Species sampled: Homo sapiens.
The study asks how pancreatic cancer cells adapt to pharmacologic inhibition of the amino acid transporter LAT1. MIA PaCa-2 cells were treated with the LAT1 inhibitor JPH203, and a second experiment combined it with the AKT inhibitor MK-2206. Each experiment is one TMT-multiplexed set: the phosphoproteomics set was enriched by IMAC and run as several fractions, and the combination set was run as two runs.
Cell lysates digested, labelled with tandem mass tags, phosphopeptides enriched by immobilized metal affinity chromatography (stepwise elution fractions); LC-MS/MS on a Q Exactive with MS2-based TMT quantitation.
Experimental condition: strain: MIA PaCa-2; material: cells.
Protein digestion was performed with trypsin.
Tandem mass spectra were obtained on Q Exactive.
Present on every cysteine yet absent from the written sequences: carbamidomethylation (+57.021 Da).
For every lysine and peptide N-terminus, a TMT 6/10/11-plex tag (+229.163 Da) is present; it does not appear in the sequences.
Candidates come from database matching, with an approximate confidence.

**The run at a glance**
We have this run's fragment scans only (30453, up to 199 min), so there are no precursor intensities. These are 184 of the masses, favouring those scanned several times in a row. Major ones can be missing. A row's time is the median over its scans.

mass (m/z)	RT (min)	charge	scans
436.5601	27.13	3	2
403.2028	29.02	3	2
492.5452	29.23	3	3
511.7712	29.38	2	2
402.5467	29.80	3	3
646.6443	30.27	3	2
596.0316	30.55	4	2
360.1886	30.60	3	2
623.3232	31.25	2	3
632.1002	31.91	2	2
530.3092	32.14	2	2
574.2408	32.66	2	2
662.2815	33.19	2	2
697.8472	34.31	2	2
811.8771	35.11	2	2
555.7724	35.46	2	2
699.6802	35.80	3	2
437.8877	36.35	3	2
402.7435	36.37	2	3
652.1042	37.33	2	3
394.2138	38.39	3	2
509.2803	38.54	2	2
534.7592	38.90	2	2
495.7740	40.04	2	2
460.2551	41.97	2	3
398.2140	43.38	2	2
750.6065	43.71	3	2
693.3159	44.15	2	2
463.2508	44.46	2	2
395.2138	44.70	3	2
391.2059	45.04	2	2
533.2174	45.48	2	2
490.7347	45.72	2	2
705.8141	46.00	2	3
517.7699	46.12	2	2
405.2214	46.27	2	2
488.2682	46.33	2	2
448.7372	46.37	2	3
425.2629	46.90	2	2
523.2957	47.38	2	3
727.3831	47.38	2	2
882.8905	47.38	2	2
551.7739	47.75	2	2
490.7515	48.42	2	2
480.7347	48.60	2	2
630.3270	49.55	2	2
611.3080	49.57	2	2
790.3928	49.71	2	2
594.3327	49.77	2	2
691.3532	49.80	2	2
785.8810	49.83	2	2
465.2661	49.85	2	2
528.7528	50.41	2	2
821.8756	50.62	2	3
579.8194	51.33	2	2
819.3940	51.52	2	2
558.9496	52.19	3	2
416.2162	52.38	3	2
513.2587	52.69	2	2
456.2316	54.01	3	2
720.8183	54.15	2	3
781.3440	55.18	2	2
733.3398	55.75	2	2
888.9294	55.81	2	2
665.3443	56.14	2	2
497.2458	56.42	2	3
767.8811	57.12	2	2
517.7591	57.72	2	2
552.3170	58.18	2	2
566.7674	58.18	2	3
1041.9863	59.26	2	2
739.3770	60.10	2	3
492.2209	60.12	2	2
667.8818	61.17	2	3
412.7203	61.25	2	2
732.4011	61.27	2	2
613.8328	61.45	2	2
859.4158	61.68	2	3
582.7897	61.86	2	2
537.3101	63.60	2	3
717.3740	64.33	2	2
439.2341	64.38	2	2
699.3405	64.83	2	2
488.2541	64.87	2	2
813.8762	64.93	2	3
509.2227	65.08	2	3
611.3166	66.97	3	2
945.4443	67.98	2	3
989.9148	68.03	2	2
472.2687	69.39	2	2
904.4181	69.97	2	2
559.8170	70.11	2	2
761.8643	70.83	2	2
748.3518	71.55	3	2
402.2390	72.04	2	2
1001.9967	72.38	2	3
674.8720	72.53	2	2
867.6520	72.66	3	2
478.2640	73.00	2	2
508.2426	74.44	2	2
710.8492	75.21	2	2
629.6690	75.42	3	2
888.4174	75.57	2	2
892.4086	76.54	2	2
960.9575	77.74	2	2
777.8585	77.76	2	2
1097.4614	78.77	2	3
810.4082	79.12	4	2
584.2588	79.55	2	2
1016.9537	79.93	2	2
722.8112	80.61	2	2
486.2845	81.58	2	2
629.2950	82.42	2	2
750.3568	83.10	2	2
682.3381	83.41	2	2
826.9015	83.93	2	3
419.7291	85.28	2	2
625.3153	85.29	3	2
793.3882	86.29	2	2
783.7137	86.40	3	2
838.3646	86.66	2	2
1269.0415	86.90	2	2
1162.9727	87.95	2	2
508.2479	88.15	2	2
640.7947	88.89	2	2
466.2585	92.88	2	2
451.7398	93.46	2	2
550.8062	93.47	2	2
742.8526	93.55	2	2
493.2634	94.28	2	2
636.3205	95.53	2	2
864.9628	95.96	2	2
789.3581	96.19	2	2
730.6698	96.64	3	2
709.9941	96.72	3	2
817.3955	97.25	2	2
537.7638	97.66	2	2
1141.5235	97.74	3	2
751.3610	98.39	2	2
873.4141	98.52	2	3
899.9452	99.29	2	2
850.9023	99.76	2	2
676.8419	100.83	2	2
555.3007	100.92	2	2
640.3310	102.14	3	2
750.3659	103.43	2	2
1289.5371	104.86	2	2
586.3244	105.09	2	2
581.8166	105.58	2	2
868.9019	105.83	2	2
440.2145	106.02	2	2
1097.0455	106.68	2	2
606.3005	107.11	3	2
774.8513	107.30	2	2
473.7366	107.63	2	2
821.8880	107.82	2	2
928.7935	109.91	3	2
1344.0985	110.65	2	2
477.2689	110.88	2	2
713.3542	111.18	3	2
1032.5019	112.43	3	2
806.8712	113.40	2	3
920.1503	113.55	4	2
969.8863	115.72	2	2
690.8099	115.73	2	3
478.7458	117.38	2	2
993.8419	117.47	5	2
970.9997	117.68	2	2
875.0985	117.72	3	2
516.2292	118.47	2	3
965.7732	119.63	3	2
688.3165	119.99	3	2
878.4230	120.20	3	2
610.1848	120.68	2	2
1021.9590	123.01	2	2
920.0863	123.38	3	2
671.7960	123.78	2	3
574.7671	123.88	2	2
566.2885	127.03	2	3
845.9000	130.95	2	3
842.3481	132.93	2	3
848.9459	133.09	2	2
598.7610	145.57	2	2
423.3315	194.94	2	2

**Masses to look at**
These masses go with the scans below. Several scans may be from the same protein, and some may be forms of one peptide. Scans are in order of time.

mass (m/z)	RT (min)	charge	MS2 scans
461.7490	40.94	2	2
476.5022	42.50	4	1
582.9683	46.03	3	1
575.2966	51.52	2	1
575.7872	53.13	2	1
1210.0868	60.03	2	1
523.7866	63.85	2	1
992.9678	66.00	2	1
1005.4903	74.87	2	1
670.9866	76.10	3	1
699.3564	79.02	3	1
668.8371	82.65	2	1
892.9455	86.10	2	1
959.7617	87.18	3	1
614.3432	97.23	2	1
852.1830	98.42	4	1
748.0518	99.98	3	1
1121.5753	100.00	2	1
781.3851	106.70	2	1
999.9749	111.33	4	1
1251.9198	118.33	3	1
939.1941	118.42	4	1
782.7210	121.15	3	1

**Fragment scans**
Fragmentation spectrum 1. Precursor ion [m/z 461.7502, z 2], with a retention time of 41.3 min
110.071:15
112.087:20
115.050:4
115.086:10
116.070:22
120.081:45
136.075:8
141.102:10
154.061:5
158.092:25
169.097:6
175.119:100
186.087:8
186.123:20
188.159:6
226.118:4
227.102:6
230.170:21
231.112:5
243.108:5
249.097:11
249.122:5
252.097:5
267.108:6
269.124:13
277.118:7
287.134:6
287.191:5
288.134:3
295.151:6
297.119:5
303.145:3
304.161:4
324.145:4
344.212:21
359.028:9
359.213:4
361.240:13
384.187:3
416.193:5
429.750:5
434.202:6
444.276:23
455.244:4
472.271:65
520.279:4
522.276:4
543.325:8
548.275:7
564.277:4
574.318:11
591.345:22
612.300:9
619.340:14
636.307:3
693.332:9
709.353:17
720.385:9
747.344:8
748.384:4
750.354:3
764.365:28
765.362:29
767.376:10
Likeliest peptide: unassigned

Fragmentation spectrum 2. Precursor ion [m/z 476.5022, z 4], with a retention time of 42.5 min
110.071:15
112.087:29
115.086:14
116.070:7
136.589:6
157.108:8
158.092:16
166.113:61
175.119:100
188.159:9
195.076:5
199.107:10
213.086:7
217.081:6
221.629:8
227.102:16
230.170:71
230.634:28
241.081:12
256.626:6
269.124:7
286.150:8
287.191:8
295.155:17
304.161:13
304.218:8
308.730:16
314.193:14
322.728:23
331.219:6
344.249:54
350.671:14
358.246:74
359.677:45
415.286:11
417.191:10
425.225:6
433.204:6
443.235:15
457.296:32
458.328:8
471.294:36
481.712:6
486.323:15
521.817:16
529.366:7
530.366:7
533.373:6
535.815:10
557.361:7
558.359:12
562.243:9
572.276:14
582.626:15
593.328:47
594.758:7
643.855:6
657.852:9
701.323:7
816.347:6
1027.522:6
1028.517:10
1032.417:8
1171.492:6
Likeliest peptide: GKAPEEDEEERR
P(correct): 0.99
Source protein: Mitochondrial inner membrane m-AAA protease component paraplegin (SPG7, Q9UQ90)
Peak identities:
m/z 175.119: y1
m/z 358.246: b3²⁺
m/z 230.170: cleaved tag
m/z 166.113: y2²⁺
m/z 593.328: b7²⁺
m/z 359.677: y5²⁺
m/z 471.294: b5²⁺
m/z 112.087: Imm-R-NH3
m/z 230.634: y3²⁺
m/z 322.728: b2²⁺
m/z 295.155: y4²⁺
m/z 227.102: int. PE
m/z 158.092: y1-NH3
m/z 443.235: y3-NH3
m/z 314.193: y2-NH3
m/z 572.276: y4-NH3
m/z 350.671: y5-H2O²⁺
m/z 199.107: int. PE-CO
m/z 535.815: b6²⁺
m/z 417.191: y6²⁺
m/z 657.852: b8²⁺
m/z 157.108: y1-H2O
m/z 221.629: y3-H2O²⁺
m/z 287.191: b1
m/z 286.150: y4-H2O²⁺
m/z 701.323: y5-NH3
m/z 594.758: y9²⁺
m/z 816.347: y6-NH3
m/z 331.219: y2
m/z 481.712: y7²⁺
m/z 1171.492: y9-NH3

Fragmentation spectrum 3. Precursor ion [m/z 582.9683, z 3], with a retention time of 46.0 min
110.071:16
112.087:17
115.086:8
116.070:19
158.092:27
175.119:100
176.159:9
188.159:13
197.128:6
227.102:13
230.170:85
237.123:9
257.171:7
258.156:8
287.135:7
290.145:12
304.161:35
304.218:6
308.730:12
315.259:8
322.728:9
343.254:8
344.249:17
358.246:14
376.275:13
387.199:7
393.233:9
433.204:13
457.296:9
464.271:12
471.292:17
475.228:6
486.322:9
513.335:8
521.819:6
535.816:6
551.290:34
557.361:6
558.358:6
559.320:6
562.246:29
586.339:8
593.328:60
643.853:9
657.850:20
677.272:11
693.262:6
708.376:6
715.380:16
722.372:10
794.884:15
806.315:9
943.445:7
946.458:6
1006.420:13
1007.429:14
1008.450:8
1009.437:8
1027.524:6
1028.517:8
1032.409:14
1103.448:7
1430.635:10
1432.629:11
Relative to scan 2, this peptide measures about 156.10 Da lighter. Recurring here: scan 2's b2²⁺, b3²⁺, b5²⁺, b6²⁺, b7²⁺, b8²⁺ and y1.
Likeliest peptide: GKAPEEDEEER
P(correct): 0.99
Source protein: Mitochondrial inner membrane m-AAA protease component paraplegin (SPG7, Q9UQ90)
Peak identities:
m/z 175.119: y1
m/z 230.170: cleaved tag
m/z 593.328: b7²⁺
m/z 304.161: y2
m/z 562.246: y4
m/z 158.092: y1-NH3
m/z 657.850: b8²⁺
m/z 112.087: Imm-R-NH3
m/z 471.292: b5²⁺
m/z 358.246: b3²⁺
m/z 1032.409: y8
m/z 433.204: y3
m/z 227.102: int. PE
m/z 677.272: y5
m/z 722.372: b9²⁺
m/z 322.728: b2²⁺
m/z 806.315: y6
m/z 1103.448: y9
m/z 287.135: y2-NH3
m/z 535.816: b6²⁺

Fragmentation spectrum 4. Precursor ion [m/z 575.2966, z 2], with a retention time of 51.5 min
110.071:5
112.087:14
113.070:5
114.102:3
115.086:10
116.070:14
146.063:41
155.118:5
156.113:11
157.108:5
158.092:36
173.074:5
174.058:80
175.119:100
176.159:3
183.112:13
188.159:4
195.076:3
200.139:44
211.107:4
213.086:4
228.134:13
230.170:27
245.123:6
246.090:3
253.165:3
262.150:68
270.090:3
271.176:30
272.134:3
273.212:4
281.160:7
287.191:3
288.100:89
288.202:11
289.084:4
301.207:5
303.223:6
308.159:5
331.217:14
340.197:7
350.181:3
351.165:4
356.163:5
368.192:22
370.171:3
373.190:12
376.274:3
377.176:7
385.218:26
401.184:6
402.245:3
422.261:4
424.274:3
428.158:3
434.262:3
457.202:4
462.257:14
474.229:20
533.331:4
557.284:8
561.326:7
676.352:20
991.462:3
Likeliest peptide: ASFNNPDR
P(correct): 0.45
Could also be: TMVDPNSR as its M+1 isotope, 0.20
Source protein: UV excision repair protein RAD23 homolog B (RAD23B, P54727), if the peptide is right
Peak identities (top candidate):
m/z 175.119: y1
m/z 158.092: y1-NH3
m/z 230.170: cleaved tag
m/z 112.087: Imm-R-NH3
m/z 301.207: b1
m/z 157.108: y1-H2O
m/z 273.212: a1
m/z 370.171: y3-NH3
m/z 272.134: y2-H2O

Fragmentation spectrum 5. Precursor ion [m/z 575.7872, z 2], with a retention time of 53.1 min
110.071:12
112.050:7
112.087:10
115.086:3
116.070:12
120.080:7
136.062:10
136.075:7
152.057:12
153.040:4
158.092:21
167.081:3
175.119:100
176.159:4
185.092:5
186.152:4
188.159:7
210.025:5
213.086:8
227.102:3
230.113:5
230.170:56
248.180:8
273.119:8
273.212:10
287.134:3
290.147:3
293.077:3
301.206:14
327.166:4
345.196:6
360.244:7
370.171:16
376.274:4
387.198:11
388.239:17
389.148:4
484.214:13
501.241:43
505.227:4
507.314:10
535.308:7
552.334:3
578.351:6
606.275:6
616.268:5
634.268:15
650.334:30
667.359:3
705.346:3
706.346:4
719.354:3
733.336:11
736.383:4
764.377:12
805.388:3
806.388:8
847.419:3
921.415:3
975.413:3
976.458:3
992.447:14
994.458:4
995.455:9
Likeliest peptide: ASFN(deam)NPDR
P(correct): 0.99
Source protein: UV excision repair protein RAD23 homolog B (RAD23B, P54727)
Peak identities:
m/z 175.119: y1
m/z 230.170: cleaved tag
m/z 501.241: y4
m/z 650.334: b4
m/z 158.092: y1-NH3
m/z 388.239: b2
m/z 370.171: y3-NH3
m/z 301.206: b1
m/z 484.214: y4-NH3
m/z 764.377: b5
m/z 387.198: y3
m/z 112.087: Imm-R-NH3
m/z 273.212: a1
m/z 507.314: a3
m/z 213.086: int. PD
m/z 273.119: y2-NH3
m/z 535.308: b3
m/z 120.080: Imm-F
m/z 360.244: a2
m/z 616.268: y5
m/z 185.092: int. PD-CO
m/z 736.383: a5
m/z 976.458: b7
m/z 290.147: y2

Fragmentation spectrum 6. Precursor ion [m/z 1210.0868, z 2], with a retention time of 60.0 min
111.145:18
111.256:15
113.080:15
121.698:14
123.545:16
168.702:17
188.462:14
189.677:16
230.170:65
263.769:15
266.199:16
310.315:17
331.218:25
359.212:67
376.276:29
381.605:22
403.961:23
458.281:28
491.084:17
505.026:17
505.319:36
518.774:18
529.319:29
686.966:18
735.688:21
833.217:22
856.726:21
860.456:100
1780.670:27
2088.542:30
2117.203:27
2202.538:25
Likeliest peptide: EVAENQQNQSSDPEEEK
P(correct): 0.90
Source protein: Band 4.1-like protein 2 (EPB41L2, O43491)
Peak identities:
m/z 860.456: y5
m/z 359.212: b1
m/z 230.170: cleaved tag
m/z 505.319: y2
m/z 376.276: y1
m/z 529.319: b3
m/z 458.281: b2
m/z 331.218: a1

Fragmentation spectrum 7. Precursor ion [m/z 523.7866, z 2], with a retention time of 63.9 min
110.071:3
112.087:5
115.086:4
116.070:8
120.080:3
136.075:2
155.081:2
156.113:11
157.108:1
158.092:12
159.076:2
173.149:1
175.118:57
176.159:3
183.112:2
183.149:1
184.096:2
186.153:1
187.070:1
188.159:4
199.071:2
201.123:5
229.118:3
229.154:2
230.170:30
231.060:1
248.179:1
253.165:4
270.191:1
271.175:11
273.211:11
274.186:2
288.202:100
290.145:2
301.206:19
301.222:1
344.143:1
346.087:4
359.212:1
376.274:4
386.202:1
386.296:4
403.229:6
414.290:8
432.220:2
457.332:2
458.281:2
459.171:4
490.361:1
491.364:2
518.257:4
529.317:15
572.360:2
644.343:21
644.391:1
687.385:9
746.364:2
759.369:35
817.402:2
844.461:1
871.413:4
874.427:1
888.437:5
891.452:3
Likeliest peptide: ALDDDIR
P(correct): 0.99
Source protein: LIX1-like protein (LIX1L, Q8IVB5)
Peak identities:
m/z 288.202: y2
m/z 175.118: y1
m/z 759.369: b5
m/z 230.170: cleaved tag
m/z 644.343: b4
m/z 301.206: b1
m/z 529.317: b3
m/z 158.092: y1-NH3
m/z 271.175: y2-NH3
m/z 273.211: a1
m/z 414.290: b2
m/z 403.229: y3
m/z 112.087: Imm-R-NH3
m/z 201.123: int. LD-CO
m/z 346.087: int. DDD
m/z 386.296: a2
m/z 518.257: y4
m/z 459.171: int. LDDD
m/z 229.118: int. LD
m/z 746.364: y6
m/z 270.191: y2-H2O
m/z 344.143: int. LDD
m/z 157.108: y1-H2O
m/z 386.202: y3-NH3
m/z 231.060: int. DD

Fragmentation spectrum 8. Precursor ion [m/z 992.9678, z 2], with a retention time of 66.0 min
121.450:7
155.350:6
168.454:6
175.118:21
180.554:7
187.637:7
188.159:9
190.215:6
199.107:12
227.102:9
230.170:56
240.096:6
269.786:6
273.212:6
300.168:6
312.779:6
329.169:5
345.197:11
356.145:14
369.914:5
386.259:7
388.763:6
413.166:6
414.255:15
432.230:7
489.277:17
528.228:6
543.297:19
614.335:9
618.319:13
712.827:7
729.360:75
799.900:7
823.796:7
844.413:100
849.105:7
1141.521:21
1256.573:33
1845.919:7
Likeliest peptide: PSEADPEADPEEATAAR
P(correct): 0.99
Source protein: Protein AATF (AATF, Q9NY61)
Peak identities:
m/z 844.413: y8
m/z 729.360: b5
m/z 230.170: cleaved tag
m/z 1256.573: y12
m/z 1141.521: b9
m/z 175.118: y1
m/z 543.297: b3
m/z 489.277: y5
m/z 414.255: b2
m/z 356.145: int. PEE
m/z 618.319: y6
m/z 199.107: int. PE-CO
m/z 227.102: int. PE
m/z 614.335: b4
m/z 386.259: a2
m/z 300.168: y3-NH3
m/z 528.228: int. PEEAT
m/z 413.166: int. EADP

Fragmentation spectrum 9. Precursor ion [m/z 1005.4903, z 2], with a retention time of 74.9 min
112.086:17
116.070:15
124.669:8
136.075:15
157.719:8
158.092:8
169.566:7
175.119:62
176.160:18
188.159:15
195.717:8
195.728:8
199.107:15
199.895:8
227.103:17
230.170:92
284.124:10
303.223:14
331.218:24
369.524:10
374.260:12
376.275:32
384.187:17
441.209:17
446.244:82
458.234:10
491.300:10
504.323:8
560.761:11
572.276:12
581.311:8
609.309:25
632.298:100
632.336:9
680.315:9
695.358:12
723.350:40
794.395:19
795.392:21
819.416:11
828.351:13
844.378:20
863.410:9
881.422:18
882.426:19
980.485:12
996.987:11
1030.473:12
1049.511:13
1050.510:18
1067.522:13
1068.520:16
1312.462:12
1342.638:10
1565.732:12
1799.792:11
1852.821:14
Likeliest peptide: TDYNASVSVPDSSGPER
P(correct): 0.90
Source protein: Heterogeneous nuclear ribonucleoprotein K (HNRNPK, P61978)
Peak identities:
m/z 632.298: y6
m/z 230.170: cleaved tag
m/z 446.244: b2
m/z 175.119: y1
m/z 723.350: b4
m/z 609.309: b3
m/z 331.218: b1
m/z 844.378: y8
m/z 882.426: b6 iso1
m/z 794.395: b5
m/z 881.422: b6
m/z 384.187: y3-NH3
m/z 441.209: y4-NH3
m/z 227.103: int. PE
m/z 112.086: Imm-R-NH3
m/z 1068.520: b8 iso1
m/z 136.075: Imm-Y
m/z 199.107: int. PE-CO
m/z 303.223: a1
m/z 1049.511: b8-H2O
m/z 1067.522: b8
m/z 695.358: a4
m/z 980.485: b7
m/z 1030.473: y10
m/z 458.234: y4
m/z 284.124: int. GPE
m/z 863.410: b6-H2O
m/z 581.311: a3
m/z 158.092: y1-NH3

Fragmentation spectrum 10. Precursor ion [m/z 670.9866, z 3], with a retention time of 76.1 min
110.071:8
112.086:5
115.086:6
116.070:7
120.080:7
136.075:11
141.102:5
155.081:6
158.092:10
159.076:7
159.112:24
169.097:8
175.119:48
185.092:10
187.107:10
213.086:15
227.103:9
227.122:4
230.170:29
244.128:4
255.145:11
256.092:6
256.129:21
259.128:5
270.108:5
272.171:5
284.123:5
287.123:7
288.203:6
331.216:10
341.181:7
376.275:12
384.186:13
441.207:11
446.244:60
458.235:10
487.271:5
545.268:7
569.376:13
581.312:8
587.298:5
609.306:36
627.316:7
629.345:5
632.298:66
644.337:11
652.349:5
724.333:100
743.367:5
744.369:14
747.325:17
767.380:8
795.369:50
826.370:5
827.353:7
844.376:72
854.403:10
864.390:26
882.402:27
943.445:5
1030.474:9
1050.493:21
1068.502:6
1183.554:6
Against scan 9, the neutral mass is about 0.97 Da heavier. Recurring here: that scan's b1, b2, b3, y1, y4, y6, y8 and y10. Moved by the same mass: scan 9's b4 to 724.333, b5 to 795.369, b6 to 882.402, b8 to 1068.502.
Likeliest peptide: TDYN(deam)ASVSVPDSSGPER
P(correct): 0.99
Source protein: Heterogeneous nuclear ribonucleoprotein K (HNRNPK, P61978)
Peak identities:
m/z 724.333: b4
m/z 844.376: y8
m/z 632.298: y6
m/z 446.244: b2
m/z 795.369: b5
m/z 175.119: y1
m/z 609.306: b3
m/z 230.170: cleaved tag
m/z 882.402: b6
m/z 864.390: b6-H2O
m/z 159.112: int. SV-CO
m/z 1050.493: b8-H2O
m/z 747.325: y7
m/z 213.086: int. PD
m/z 384.186: y3-NH3
m/z 441.207: y4-NH3
m/z 136.075: Imm-Y
m/z 458.235: y4
m/z 185.092: int. PD-CO
m/z 854.403: a6
m/z 158.092: y1-NH3
m/z 187.107: int. SV
m/z 331.216: b1
m/z 1030.474: y10
m/z 227.103: int. PE
m/z 169.097: int. SV-H2O
m/z 581.312: a3
m/z 767.380: a5
m/z 545.268: y5
m/z 827.353: y8-NH3
m/z 159.076: int. AS
m/z 1068.502: b8
m/z 155.081: int. GP
m/z 284.123: int. GPE
m/z 112.086: Imm-R-NH3
m/z 826.370: y8-H2O
m/z 943.445: y9

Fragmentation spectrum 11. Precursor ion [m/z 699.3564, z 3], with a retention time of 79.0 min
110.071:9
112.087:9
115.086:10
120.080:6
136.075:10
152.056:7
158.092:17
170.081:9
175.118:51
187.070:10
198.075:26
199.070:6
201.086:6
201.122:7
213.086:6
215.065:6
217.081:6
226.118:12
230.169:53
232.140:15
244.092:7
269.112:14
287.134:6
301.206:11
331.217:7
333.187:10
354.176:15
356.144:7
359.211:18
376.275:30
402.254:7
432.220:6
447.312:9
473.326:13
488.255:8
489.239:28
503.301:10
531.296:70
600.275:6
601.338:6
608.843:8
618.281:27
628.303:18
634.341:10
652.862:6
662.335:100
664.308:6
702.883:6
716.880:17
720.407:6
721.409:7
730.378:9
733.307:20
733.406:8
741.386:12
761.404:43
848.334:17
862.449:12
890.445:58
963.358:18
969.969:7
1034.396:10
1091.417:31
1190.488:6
Likeliest peptide: EIKEEESEMAEASR
P(correct): 0.75
Could also be: EEIEKECEDTSLR, 0.10
Source protein: Transmembrane and coiled-coil domain-containing protein 4 (TMCO4, Q5TGY1), if the peptide is right
Peak identities (top candidate):
m/z 230.169: cleaved tag
m/z 175.118: y1
m/z 359.211: b1
m/z 716.880: b8²⁺
m/z 158.092: y1-NH3
m/z 333.187: y3
m/z 112.087: Imm-R-NH3
m/z 608.843: b6²⁺
m/z 331.217: a1
m/z 664.308: y6

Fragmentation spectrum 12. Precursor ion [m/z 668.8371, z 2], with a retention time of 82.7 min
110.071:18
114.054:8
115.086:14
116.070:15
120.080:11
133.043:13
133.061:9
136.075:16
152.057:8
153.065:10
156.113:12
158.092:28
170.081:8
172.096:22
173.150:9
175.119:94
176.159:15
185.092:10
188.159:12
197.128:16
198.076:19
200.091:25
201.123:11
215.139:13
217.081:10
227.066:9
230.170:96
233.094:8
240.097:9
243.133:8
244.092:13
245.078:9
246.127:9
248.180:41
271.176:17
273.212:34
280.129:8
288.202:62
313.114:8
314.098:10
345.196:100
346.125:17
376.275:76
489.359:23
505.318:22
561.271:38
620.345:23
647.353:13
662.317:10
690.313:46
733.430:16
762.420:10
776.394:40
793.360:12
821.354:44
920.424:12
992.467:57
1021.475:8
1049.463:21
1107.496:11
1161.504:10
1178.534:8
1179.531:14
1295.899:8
Likeliest peptide: N(deam)TDEMVELR
P(correct): 0.99
Source protein: Heterogeneous nuclear ribonucleoprotein K (HNRNPK, P61978)
Peak identities:
m/z 345.196: b1
m/z 230.170: cleaved tag
m/z 175.119: y1
m/z 288.202: y2
m/z 992.467: y8
m/z 690.313: b4
m/z 821.354: b5
m/z 776.394: y6
m/z 561.271: b3
m/z 158.092: y1-NH3
m/z 1049.463: b7
m/z 346.125: int. TDE
m/z 271.176: y2-NH3
m/z 215.139: int. EL-CO
m/z 647.353: y5
m/z 920.424: b6
m/z 793.360: a5
m/z 217.081: int. TD
m/z 662.317: a4
m/z 227.066: int. DE-H2O
m/z 245.078: int. DE
m/z 243.133: int. EL
m/z 1021.475: a7

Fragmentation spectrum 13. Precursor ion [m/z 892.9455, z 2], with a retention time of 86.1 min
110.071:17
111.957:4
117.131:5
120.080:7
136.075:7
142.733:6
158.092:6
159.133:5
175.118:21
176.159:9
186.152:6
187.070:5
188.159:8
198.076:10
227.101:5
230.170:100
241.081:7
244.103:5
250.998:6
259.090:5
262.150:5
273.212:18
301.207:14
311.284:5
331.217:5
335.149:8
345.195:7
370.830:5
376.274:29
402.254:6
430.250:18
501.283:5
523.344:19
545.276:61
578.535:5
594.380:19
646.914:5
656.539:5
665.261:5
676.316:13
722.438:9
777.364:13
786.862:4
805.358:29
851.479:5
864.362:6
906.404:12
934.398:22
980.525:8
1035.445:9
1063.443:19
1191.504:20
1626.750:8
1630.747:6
Likeliest peptide: AEDMEEEQAFK
P(correct): 0.99
Source protein: Heterogeneous nuclear ribonucleoprotein K (HNRNPK, P61978)
Peak identities:
m/z 230.170: cleaved tag
m/z 545.276: b3
m/z 805.358: b5
m/z 376.274: y1
m/z 934.398: b6
m/z 1191.504: b8
m/z 594.380: y3
m/z 523.344: y2
m/z 1063.443: b7
m/z 273.212: a1
m/z 430.250: b2
m/z 301.207: b1
m/z 676.316: b4
m/z 777.364: a5
m/z 906.404: a6
m/z 1035.445: a7
m/z 722.438: y4
m/z 980.525: y6
m/z 241.081: int. EE-H2O
m/z 120.080: Imm-F
m/z 402.254: a2
m/z 851.479: y5
m/z 259.090: int. EE

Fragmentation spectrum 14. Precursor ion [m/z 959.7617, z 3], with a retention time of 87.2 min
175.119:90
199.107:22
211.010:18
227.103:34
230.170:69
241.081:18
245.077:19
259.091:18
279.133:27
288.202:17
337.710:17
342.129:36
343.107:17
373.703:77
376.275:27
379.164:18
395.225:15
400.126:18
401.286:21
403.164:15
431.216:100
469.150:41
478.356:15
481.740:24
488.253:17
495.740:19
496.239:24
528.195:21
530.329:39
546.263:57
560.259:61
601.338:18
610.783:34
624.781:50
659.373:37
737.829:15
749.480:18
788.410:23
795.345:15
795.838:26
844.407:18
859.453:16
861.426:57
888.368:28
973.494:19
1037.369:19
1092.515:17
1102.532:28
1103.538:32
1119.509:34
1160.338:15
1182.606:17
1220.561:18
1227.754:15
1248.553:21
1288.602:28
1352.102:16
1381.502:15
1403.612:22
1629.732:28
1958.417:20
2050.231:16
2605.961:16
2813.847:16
Likeliest peptide: SRTGDDEEEPEDADENAEEELLR
P(correct): 0.99
Source protein: Putative GTP-binding protein 6 (GTPBP6, O43824)
Peak identities:
m/z 431.216: b6²⁺
m/z 175.119: y1
m/z 373.703: b5²⁺
m/z 230.170: cleaved tag
m/z 560.259: b8²⁺
m/z 861.426: b6
m/z 624.781: b9²⁺
m/z 530.329: y4
m/z 659.373: y5
m/z 342.129: int. PED
m/z 227.103: int. EP
m/z 1119.509: b8
m/z 1103.538: y9 iso1
m/z 1102.532: y9
m/z 888.368: b14²⁺
m/z 1629.732: y14
m/z 1288.602: y11
m/z 496.239: b7²⁺ iso1
m/z 788.410: y6
m/z 199.107: int. EP-CO
m/z 1403.612: y12
m/z 528.195: int. PEDAD
m/z 1248.553: b9
m/z 401.286: y3
m/z 495.740: b7²⁺
m/z 973.494: y8
m/z 245.077: int. DE
m/z 1220.561: a9
m/z 844.407: b6-NH3
m/z 241.081: int. EE-H2O
m/z 259.091: int. EE
m/z 288.202: y2
m/z 859.453: y7
m/z 795.345: b12²⁺
m/z 737.829: b11²⁺

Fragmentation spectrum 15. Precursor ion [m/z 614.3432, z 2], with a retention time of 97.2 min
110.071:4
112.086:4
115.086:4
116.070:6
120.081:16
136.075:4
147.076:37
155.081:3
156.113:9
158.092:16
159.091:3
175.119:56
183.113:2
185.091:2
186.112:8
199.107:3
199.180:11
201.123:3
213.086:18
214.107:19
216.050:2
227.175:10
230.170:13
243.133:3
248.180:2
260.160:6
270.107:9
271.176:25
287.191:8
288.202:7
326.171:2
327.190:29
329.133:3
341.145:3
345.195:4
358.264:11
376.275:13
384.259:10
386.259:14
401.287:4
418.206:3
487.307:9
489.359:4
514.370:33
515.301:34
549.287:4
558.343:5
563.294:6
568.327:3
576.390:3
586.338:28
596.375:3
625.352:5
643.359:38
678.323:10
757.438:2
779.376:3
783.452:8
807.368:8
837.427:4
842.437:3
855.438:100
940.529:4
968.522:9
Likeliest peptide: GVEAGPDLLQ
P(correct): 0.99
Source protein: Isoform 3 of Heterogeneous nuclear ribonucleoprotein Q (SYNCRIP, O60506-3) (or a close relative)
Peak identities:
m/z 855.438: b7
m/z 643.359: b5
m/z 147.076: y1
m/z 515.301: b3
m/z 586.338: b4
m/z 213.086: int. PD
m/z 386.259: b2
m/z 230.170: cleaved tag
m/z 199.180: int. LL-CO
m/z 358.264: a2
m/z 227.175: int. LL
m/z 968.522: b8
m/z 270.107: int. GPD
m/z 487.307: a3
m/z 287.191: b1
m/z 260.160: y2
m/z 625.352: b5-H2O
m/z 558.343: a4
m/z 940.529: a8
m/z 837.427: b7-H2O
m/z 155.081: int. GP
m/z 341.145: int. AGPD
m/z 243.133: y2-NH3
m/z 568.327: b4-H2O
m/z 326.171: int. PDL
m/z 185.091: int. PD-CO

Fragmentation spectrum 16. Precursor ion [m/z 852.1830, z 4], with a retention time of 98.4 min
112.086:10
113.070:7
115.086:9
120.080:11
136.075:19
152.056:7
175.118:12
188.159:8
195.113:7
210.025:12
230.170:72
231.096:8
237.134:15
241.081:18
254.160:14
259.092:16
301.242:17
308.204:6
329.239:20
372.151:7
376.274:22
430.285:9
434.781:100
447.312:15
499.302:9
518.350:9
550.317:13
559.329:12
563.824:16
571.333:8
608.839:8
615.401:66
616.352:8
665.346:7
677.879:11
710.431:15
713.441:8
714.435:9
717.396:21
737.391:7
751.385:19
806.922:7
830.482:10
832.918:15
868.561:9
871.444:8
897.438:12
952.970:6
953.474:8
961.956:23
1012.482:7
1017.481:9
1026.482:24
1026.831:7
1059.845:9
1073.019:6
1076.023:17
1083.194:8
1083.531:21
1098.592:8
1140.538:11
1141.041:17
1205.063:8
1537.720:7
Likeliest peptide: VTEGTIREEQEYEEEVEEEPRPAAK
P(correct): 0.99
Source protein: Band 4.1-like protein 2 (EPB41L2, O43491)
Peak identities:
m/z 434.781: y6²⁺
m/z 230.170: cleaved tag
m/z 615.401: y4
m/z 1026.482: b15²⁺
m/z 961.956: b14²⁺
m/z 376.274: y1
m/z 717.396: b5
m/z 329.239: b1
m/z 136.075: Imm-Y
m/z 751.385: b11²⁺
m/z 241.081: int. EE-H2O
m/z 301.242: a1
m/z 1141.041: b17²⁺ iso1
m/z 1076.023: b16²⁺
m/z 563.824: y8²⁺
m/z 259.092: int. EE
m/z 832.918: b12²⁺
m/z 447.312: y2
m/z 254.160: int. PR
m/z 559.329: b3
m/z 897.438: b13²⁺
m/z 677.879: y10²⁺
m/z 1140.538: b17²⁺
m/z 112.086: Imm-R-NH3
m/z 830.482: b6
m/z 499.302: y7²⁺
m/z 518.350: y3
m/z 430.285: b2
m/z 868.561: y6
m/z 953.474: y14²⁺ iso1
m/z 1205.063: b18²⁺
m/z 1098.592: b8-NH3
m/z 871.444: y13²⁺
m/z 231.096: int. TE
m/z 616.352: b4
m/z 806.922: y12²⁺
m/z 1073.019: y16-NH3²⁺
m/z 308.204: y4²⁺
m/z 952.970: y14²⁺

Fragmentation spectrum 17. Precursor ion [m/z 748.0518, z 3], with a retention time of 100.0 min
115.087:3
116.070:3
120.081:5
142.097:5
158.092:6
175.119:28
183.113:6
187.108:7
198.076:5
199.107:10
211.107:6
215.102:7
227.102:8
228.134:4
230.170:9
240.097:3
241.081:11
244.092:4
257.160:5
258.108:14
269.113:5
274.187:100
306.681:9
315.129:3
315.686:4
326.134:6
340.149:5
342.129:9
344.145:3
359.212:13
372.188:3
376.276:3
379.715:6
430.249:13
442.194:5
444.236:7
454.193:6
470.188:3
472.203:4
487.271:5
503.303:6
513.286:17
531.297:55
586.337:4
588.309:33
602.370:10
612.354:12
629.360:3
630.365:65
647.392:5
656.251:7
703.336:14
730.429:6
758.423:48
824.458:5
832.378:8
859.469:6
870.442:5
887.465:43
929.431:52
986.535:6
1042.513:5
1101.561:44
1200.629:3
Likeliest peptide: EATVQEVDVIPEDGAADVR
P(correct): 0.50
Could also be: EATVQEVDVIPEDAGADVR, 0.50
Source protein: Putative GTP-binding protein 6 (GTPBP6, O43824), if the peptide is right
Peak identities (top candidate):
m/z 274.187: y2
m/z 630.365: b4
m/z 531.297: b3
m/z 929.431: y9
m/z 758.423: b5
m/z 1101.561: b8
m/z 887.465: b6
m/z 588.309: y6
m/z 175.119: y1
m/z 513.286: b3-H2O
m/z 258.108: int. QE
m/z 703.336: y7
m/z 430.249: b2
m/z 359.212: b1
m/z 612.354: b4-H2O
m/z 199.107: int. PE-CO
m/z 602.370: a4
m/z 342.129: int. PED
m/z 230.170: cleaved tag
m/z 227.102: int. PE
m/z 832.378: y8
m/z 187.108: int. VD-CO
m/z 215.102: int. VD
m/z 158.092: y1-NH3
m/z 326.134: int. EVD-H2O
m/z 503.303: a3
m/z 730.429: a5
m/z 986.535: b7
m/z 859.469: a6
m/z 1042.513: y10
m/z 257.160: y2-NH3
m/z 870.442: b6-NH3
m/z 244.092: int. DGA
m/z 472.203: int. QEVD
m/z 228.134: int. VQ
m/z 1200.629: b9
m/z 240.097: int. QE-H2O
m/z 470.188: int. PEDGA
m/z 315.129: int. DGAA
m/z 372.188: y3-NH3
m/z 344.145: int. EVD

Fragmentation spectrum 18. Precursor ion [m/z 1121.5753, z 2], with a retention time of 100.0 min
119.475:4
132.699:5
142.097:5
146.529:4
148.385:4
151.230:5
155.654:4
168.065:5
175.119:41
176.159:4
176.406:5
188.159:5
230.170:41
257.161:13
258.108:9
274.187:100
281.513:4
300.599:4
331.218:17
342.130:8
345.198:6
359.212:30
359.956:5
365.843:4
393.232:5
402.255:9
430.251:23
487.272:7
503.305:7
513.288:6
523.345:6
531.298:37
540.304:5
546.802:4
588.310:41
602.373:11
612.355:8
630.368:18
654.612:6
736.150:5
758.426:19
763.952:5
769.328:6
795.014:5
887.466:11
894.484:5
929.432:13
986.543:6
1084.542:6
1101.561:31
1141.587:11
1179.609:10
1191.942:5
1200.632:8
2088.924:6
Likeliest peptide: EATVQEVDVIPEDGAADVR
P(correct): 0.65
Could also be: EATVQEVDVIPEDAGADVR, 0.35
Source protein: Putative GTP-binding protein 6 (GTPBP6, O43824), if the peptide is right
Peak identities (top candidate):
m/z 274.187: y2
m/z 588.310: y6
m/z 230.170: cleaved tag
m/z 175.119: y1
m/z 531.298: b3
m/z 1101.561: b8
m/z 359.212: b1
m/z 430.251: b2
m/z 758.426: b5
m/z 630.368: b4
m/z 331.218: a1
m/z 257.161: y2-NH3
m/z 929.432: y9
m/z 1141.587: y11
m/z 602.373: a4
m/z 887.466: b6
m/z 258.108: int. QE
m/z 402.255: a2
m/z 342.130: int. PED
m/z 612.355: b4-H2O
m/z 1200.632: b9
m/z 503.305: a3
m/z 513.288: b3-H2O
m/z 986.543: b7
m/z 1084.542: b8-NH3

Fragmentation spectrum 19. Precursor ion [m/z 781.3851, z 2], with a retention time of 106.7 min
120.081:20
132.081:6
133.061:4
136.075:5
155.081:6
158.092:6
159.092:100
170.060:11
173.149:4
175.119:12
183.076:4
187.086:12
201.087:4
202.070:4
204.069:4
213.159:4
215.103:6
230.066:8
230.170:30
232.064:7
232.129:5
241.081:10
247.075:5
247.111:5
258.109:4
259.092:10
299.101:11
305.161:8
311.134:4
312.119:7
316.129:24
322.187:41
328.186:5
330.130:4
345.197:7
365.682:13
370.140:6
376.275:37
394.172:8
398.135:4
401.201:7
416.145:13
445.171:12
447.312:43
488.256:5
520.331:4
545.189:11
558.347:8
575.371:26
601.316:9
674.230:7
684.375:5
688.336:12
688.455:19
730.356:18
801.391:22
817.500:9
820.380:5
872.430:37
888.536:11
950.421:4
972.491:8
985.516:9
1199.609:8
Likeliest peptide: DQQEAALVDMVN
P(correct): 0.90
Source protein: Glutathione S-transferase P (GSTP1, P09211)
Peak identities:
m/z 872.430: b6
m/z 230.170: cleaved tag
m/z 801.391: b5
m/z 730.356: b4
m/z 601.316: b3
m/z 985.516: b7
m/z 1199.609: b9
m/z 345.197: b1
m/z 215.103: y2-NH3
m/z 232.129: y2
m/z 133.061: y1

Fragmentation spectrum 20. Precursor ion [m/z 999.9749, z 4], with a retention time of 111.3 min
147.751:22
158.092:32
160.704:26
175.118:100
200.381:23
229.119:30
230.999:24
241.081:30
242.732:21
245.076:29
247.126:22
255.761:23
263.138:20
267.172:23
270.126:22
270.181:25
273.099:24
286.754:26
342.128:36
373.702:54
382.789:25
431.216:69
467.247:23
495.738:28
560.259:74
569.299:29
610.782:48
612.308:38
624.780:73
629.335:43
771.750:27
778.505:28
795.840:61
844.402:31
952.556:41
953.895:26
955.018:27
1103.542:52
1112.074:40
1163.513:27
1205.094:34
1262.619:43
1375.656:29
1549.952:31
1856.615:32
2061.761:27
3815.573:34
Relative to scan 14, this peptide measures about 1119.61 Da heavier. Shared peaks include scan 14's b5²⁺, b6²⁺, b7²⁺, b8²⁺, b9²⁺ and y1.
Likeliest peptide: SRTGDDEEEPEDADENAEEELLRGEPLLPAGTQR
P(correct): 0.60
Source protein: Putative GTP-binding protein 6 (GTPBP6, O43824), if the peptide is right
Peak identities:
m/z 175.118: y1
m/z 560.259: b8²⁺
m/z 624.780: b9²⁺
m/z 431.216: b6²⁺
m/z 373.702: b5²⁺
m/z 629.335: y6
m/z 952.556: y9
m/z 612.308: y6-NH3
m/z 342.128: int. PED
m/z 158.092: y1-NH3
m/z 844.402: b6-NH3
m/z 495.738: b7²⁺

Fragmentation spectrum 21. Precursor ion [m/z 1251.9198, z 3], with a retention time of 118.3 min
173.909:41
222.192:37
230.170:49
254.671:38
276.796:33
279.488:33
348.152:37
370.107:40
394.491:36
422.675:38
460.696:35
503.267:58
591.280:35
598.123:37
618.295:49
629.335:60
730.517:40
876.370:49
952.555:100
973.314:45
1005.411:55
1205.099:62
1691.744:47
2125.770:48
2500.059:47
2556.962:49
Likeliest peptide: TGDDEEEPEDADENAEEELLRGEPLLPAGTQR
P(correct): 0.60
Source protein: Putative GTP-binding protein 6 (GTPBP6, O43824), if the peptide is right
Peak identities:
m/z 952.555: y9
m/z 629.335: y6
m/z 503.267: b3
m/z 1005.411: b7
m/z 618.295: b4
m/z 876.370: b6
m/z 230.170: cleaved tag

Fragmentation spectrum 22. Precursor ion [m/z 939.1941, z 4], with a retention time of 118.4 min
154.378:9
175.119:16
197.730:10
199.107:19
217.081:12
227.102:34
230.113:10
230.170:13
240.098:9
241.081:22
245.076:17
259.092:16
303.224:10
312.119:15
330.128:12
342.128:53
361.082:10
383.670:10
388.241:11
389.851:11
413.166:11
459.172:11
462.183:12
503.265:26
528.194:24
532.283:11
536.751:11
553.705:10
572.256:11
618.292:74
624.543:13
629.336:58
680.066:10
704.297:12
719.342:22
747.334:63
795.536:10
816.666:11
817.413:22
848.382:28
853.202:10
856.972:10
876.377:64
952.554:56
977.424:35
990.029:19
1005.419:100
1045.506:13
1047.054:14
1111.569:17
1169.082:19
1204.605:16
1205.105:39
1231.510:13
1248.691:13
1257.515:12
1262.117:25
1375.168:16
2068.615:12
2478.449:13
Likeliest peptide: TGDDEEEPEDADENAEEELLRGEPLLPAGTQR
P(correct): 0.99
Source protein: Putative GTP-binding protein 6 (GTPBP6, O43824)
Peak identities:
m/z 1005.419: b7
m/z 618.292: b4
m/z 876.377: b6
m/z 747.334: b5
m/z 629.336: y6
m/z 952.554: y9
m/z 342.128: int. PED
m/z 1205.105: y22²⁺ iso1
m/z 977.424: a7
m/z 227.102: int. EP
m/z 848.382: a6
m/z 503.265: b3
m/z 1262.117: y23²⁺
m/z 528.194: int. PEDAD
m/z 719.342: a5
m/z 241.081: int. EE-H2O
m/z 1169.082: y21²⁺
m/z 990.029: y18²⁺
m/z 199.107: int. EP-CO
m/z 245.076: int. DE
m/z 1111.569: y20²⁺
m/z 1204.605: y22²⁺
m/z 175.119: y1
m/z 259.092: int. EE
m/z 1375.168: y25²⁺
m/z 312.119: int. AEE-H2O
m/z 1047.054: y19²⁺
m/z 1231.510: b9
m/z 230.170: cleaved tag
m/z 217.081: int. DE-CO
m/z 330.128: int. AEE
m/z 413.166: int. PEDA
m/z 459.172: int. AEEE
m/z 532.283: y5
m/z 388.241: b2
m/z 303.224: a1
m/z 230.113: int. TQ

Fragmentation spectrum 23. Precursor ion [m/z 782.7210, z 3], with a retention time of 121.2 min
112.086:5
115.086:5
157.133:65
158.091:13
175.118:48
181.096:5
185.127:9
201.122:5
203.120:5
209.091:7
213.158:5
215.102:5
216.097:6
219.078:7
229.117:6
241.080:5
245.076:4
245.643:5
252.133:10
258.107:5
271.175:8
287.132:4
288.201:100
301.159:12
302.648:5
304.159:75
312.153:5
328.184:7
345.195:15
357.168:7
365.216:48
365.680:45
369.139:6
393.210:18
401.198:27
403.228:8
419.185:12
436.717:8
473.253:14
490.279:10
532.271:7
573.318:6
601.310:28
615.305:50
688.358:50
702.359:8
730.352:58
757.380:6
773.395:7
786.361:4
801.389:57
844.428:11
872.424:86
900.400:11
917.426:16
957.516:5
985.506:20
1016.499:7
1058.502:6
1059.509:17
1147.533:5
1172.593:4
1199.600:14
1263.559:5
Compared with scan 19, this peptide measures about 784.39 Da heavier. Recurring here: that scan's b1, b3, b4, b5, b6, b7 and b9. Shifted by that mass: that scan's y1 to 917.426 (y8 here), y2 to 1016.499 (y9 here).
Likeliest peptide: DQQEAALVDMVNDGVEDLR
P(correct): 0.99
Source protein: Glutathione S-transferase P (GSTP1, P09211)
Peak identities:
m/z 288.201: y2
m/z 872.424: b6
m/z 157.133: int. AL-CO
m/z 730.352: b4
m/z 801.389: b5
m/z 688.358: y6
m/z 175.118: y1
m/z 601.310: b3
m/z 985.506: b7
m/z 917.426: y8
m/z 345.195: b1
m/z 473.253: b2
m/z 1199.600: b9
m/z 158.091: y1-NH3
m/z 900.400: y8-NH3
m/z 844.428: a6
m/z 185.127: int. AL
m/z 702.359: a4
m/z 403.228: y3
m/z 271.175: y2-NH3
m/z 328.184: int. LVD
m/z 773.395: a5
m/z 1016.499: y9
m/z 532.271: y4
m/z 573.318: a3
m/z 229.117: int. VE
m/z 957.516: a7
m/z 112.086: Imm-R-NH3
m/z 258.107: int. QE
m/z 213.158: int. LV
m/z 215.102: int. VD
m/z 201.122: int. VE-CO
m/z 1147.533: y10
m/z 786.361: y7-NH3
m/z 245.076: int. ED

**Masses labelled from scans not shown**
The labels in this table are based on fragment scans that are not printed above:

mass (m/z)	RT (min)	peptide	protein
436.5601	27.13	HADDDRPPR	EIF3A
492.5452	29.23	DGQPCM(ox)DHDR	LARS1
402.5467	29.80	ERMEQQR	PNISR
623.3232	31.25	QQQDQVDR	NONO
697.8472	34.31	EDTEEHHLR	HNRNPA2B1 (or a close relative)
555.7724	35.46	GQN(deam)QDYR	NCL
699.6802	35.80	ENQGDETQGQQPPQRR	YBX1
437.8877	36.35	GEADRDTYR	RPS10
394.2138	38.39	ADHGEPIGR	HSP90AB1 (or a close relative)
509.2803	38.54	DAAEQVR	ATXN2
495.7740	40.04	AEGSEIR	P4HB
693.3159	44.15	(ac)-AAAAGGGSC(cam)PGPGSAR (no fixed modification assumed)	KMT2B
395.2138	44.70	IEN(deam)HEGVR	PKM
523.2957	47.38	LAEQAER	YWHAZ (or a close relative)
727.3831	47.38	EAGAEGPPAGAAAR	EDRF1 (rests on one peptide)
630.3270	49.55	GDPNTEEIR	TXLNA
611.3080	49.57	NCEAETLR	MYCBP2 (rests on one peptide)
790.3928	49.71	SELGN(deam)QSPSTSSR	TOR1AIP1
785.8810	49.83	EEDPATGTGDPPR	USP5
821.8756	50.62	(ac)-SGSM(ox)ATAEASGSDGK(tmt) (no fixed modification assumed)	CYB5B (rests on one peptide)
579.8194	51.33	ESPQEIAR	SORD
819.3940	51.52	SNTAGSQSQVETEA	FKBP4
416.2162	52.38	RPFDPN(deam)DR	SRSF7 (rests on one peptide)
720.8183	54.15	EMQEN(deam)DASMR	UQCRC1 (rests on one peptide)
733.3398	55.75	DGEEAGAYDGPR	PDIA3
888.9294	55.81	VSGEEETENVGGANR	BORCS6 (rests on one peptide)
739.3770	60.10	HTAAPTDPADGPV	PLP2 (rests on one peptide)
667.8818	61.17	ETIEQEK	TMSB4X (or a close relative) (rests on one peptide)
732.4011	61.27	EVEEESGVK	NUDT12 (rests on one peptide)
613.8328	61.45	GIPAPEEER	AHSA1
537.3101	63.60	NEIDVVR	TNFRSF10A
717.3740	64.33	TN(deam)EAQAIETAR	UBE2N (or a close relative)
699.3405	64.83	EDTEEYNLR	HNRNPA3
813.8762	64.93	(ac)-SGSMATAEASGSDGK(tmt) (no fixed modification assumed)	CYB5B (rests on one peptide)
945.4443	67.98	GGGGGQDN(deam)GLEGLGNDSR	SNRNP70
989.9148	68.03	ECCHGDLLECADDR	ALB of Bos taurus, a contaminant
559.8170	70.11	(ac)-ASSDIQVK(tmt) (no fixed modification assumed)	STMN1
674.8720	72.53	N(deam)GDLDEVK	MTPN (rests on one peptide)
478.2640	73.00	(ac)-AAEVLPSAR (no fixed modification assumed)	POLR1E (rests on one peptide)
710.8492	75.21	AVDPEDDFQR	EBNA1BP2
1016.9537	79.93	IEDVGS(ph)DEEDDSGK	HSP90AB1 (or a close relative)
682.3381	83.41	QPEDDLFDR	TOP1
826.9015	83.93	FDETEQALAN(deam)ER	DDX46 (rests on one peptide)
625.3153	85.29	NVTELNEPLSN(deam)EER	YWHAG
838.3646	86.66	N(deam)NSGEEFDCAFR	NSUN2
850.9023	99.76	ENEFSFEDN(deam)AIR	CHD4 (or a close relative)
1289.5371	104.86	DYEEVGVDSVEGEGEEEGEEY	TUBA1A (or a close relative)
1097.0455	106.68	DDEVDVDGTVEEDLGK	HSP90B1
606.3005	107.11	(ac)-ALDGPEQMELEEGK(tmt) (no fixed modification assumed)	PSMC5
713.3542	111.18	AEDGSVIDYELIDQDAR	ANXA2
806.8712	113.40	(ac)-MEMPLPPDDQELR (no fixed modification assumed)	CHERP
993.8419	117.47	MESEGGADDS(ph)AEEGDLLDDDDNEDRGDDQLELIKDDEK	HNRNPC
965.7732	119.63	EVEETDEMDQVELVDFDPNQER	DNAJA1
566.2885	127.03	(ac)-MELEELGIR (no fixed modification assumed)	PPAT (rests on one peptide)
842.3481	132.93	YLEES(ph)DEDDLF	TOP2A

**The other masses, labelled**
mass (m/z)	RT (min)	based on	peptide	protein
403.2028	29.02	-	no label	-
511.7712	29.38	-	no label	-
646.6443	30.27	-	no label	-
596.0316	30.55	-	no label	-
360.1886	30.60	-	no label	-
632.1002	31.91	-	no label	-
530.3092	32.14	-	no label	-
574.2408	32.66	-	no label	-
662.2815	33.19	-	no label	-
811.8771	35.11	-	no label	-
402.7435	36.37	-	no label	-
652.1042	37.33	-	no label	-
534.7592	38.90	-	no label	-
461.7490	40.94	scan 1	no label	-
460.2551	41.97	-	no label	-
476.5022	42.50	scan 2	GKAPEEDEEERR	SPG7
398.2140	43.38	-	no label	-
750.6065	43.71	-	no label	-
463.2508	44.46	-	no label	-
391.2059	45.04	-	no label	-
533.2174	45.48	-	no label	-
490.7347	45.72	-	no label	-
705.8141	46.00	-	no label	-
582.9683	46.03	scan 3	GKAPEEDEEER	SPG7
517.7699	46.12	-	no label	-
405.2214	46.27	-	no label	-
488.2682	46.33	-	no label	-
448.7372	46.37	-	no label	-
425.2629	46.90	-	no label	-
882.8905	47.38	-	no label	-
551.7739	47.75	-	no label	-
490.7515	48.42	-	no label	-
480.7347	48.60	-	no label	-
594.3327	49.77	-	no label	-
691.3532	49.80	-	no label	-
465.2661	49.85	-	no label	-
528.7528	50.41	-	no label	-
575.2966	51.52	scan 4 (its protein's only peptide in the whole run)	ASFNNPDR (only a guess)	RAD23B, if the peptide is right (rests on one peptide)
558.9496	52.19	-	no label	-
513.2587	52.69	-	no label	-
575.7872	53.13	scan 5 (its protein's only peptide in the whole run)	ASFN(deam)NPDR	RAD23B (rests on one peptide)
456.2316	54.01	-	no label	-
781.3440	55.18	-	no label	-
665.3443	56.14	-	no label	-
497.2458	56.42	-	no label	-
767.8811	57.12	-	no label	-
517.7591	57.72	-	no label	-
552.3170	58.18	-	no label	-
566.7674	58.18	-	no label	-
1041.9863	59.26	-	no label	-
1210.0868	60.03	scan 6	EVAENQQNQSSDPEEEK	EPB41L2
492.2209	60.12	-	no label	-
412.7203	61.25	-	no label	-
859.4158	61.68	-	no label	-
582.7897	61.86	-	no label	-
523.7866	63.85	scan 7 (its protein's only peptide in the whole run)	ALDDDIR	LIX1L (rests on one peptide)
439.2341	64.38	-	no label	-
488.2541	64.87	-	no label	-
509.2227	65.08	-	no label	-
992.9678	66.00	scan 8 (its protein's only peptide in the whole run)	PSEADPEADPEEATAAR	AATF (rests on one peptide)
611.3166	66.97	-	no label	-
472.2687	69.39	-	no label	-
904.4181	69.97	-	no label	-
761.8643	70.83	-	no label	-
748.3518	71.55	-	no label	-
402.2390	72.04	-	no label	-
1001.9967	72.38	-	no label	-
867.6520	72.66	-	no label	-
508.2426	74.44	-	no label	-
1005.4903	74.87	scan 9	TDYNASVSVPDSSGPER	HNRNPK
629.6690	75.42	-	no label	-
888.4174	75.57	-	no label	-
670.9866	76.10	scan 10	TDYN(deam)ASVSVPDSSGPER	HNRNPK
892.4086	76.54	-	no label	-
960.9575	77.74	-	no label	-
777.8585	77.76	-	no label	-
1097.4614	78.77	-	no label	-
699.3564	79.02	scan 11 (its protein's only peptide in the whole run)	EIKEEESEMAEASR (uncertain)	TMCO4, if the peptide is right (rests on one peptide)
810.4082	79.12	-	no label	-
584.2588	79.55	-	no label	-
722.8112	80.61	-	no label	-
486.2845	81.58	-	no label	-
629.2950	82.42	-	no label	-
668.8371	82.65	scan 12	N(deam)TDEMVELR	HNRNPK
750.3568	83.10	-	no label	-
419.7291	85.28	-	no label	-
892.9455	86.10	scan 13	AEDMEEEQAFK	HNRNPK
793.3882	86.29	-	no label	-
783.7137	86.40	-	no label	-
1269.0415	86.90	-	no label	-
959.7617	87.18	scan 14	SRTGDDEEEPEDADENAEEELLR	GTPBP6
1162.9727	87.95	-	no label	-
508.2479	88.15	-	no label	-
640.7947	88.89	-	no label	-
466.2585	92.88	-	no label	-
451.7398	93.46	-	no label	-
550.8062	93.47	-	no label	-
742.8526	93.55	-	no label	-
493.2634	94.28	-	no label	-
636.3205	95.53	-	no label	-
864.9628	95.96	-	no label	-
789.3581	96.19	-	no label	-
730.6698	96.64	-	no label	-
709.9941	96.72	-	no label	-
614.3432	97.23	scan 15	GVEAGPDLLQ	SYNCRIP (or a close relative)
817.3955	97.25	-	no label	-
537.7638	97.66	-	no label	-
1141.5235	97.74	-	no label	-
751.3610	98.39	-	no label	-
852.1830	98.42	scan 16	VTEGTIREEQEYEEEVEEEPRPAAK	EPB41L2
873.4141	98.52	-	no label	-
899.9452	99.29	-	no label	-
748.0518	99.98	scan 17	EATVQEVDVIPEDGAADVR (only a guess)	GTPBP6, if the peptide is right
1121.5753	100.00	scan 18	EATVQEVDVIPEDGAADVR (uncertain)	GTPBP6, if the peptide is right
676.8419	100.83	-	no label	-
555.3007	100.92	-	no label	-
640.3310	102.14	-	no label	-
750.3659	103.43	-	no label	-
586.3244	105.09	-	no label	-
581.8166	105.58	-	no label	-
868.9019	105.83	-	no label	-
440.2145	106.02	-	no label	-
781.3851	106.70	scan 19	DQQEAALVDMVN	GSTP1
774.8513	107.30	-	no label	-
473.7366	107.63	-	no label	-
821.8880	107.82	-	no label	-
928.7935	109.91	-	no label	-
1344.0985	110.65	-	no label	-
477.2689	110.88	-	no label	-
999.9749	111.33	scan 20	SRTGDDEEEPEDADENAEEELLRGEPLLPAGTQR (uncertain)	GTPBP6, if the peptide is right
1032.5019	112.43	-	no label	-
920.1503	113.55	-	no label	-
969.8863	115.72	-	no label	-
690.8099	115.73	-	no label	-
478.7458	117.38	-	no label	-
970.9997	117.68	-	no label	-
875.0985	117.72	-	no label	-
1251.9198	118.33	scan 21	TGDDEEEPEDADENAEEELLRGEPLLPAGTQR (uncertain)	GTPBP6, if the peptide is right
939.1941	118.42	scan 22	TGDDEEEPEDADENAEEELLRGEPLLPAGTQR	GTPBP6
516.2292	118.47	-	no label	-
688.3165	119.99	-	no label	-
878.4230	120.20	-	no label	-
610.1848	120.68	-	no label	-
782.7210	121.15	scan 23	DQQEAALVDMVNDGVEDLR	GSTP1
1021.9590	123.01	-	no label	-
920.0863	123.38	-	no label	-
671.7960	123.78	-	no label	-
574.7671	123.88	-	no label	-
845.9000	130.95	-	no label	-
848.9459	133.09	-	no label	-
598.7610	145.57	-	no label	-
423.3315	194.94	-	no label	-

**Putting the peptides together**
- Scans 2 and 3: 2 peptides of Mitochondrial inner membrane m-AAA protease component paraplegin (SPG7, Q9UQ90). These scans cover residues 118-129 of its 795 residues.
- Scans 6 and 16: 2 peptides of Band 4.1-like protein 2 (EPB41L2, O43491). These scans cover residues 29-45 and 762-786 of its 1005 residues.
- Scans 9, 10, 12 and 13: 3 peptides of Heterogeneous nuclear ribonucleoprotein K (HNRNPK, P61978). These scans cover residues 24-34, 38-46 and 70-86 of its 463 residues.
- Scans 14 and 22: 2 peptides of Putative GTP-binding protein 6 (GTPBP6, O43824). These scans cover residues 64-97 of its 516 residues. Scans 17, 18, 20 and 21 may belong here too.
- Scans 19 and 23: 2 peptides of Glutathione S-transferase P (GSTP1, P09211). These scans cover residues 83-101 of its 210 residues.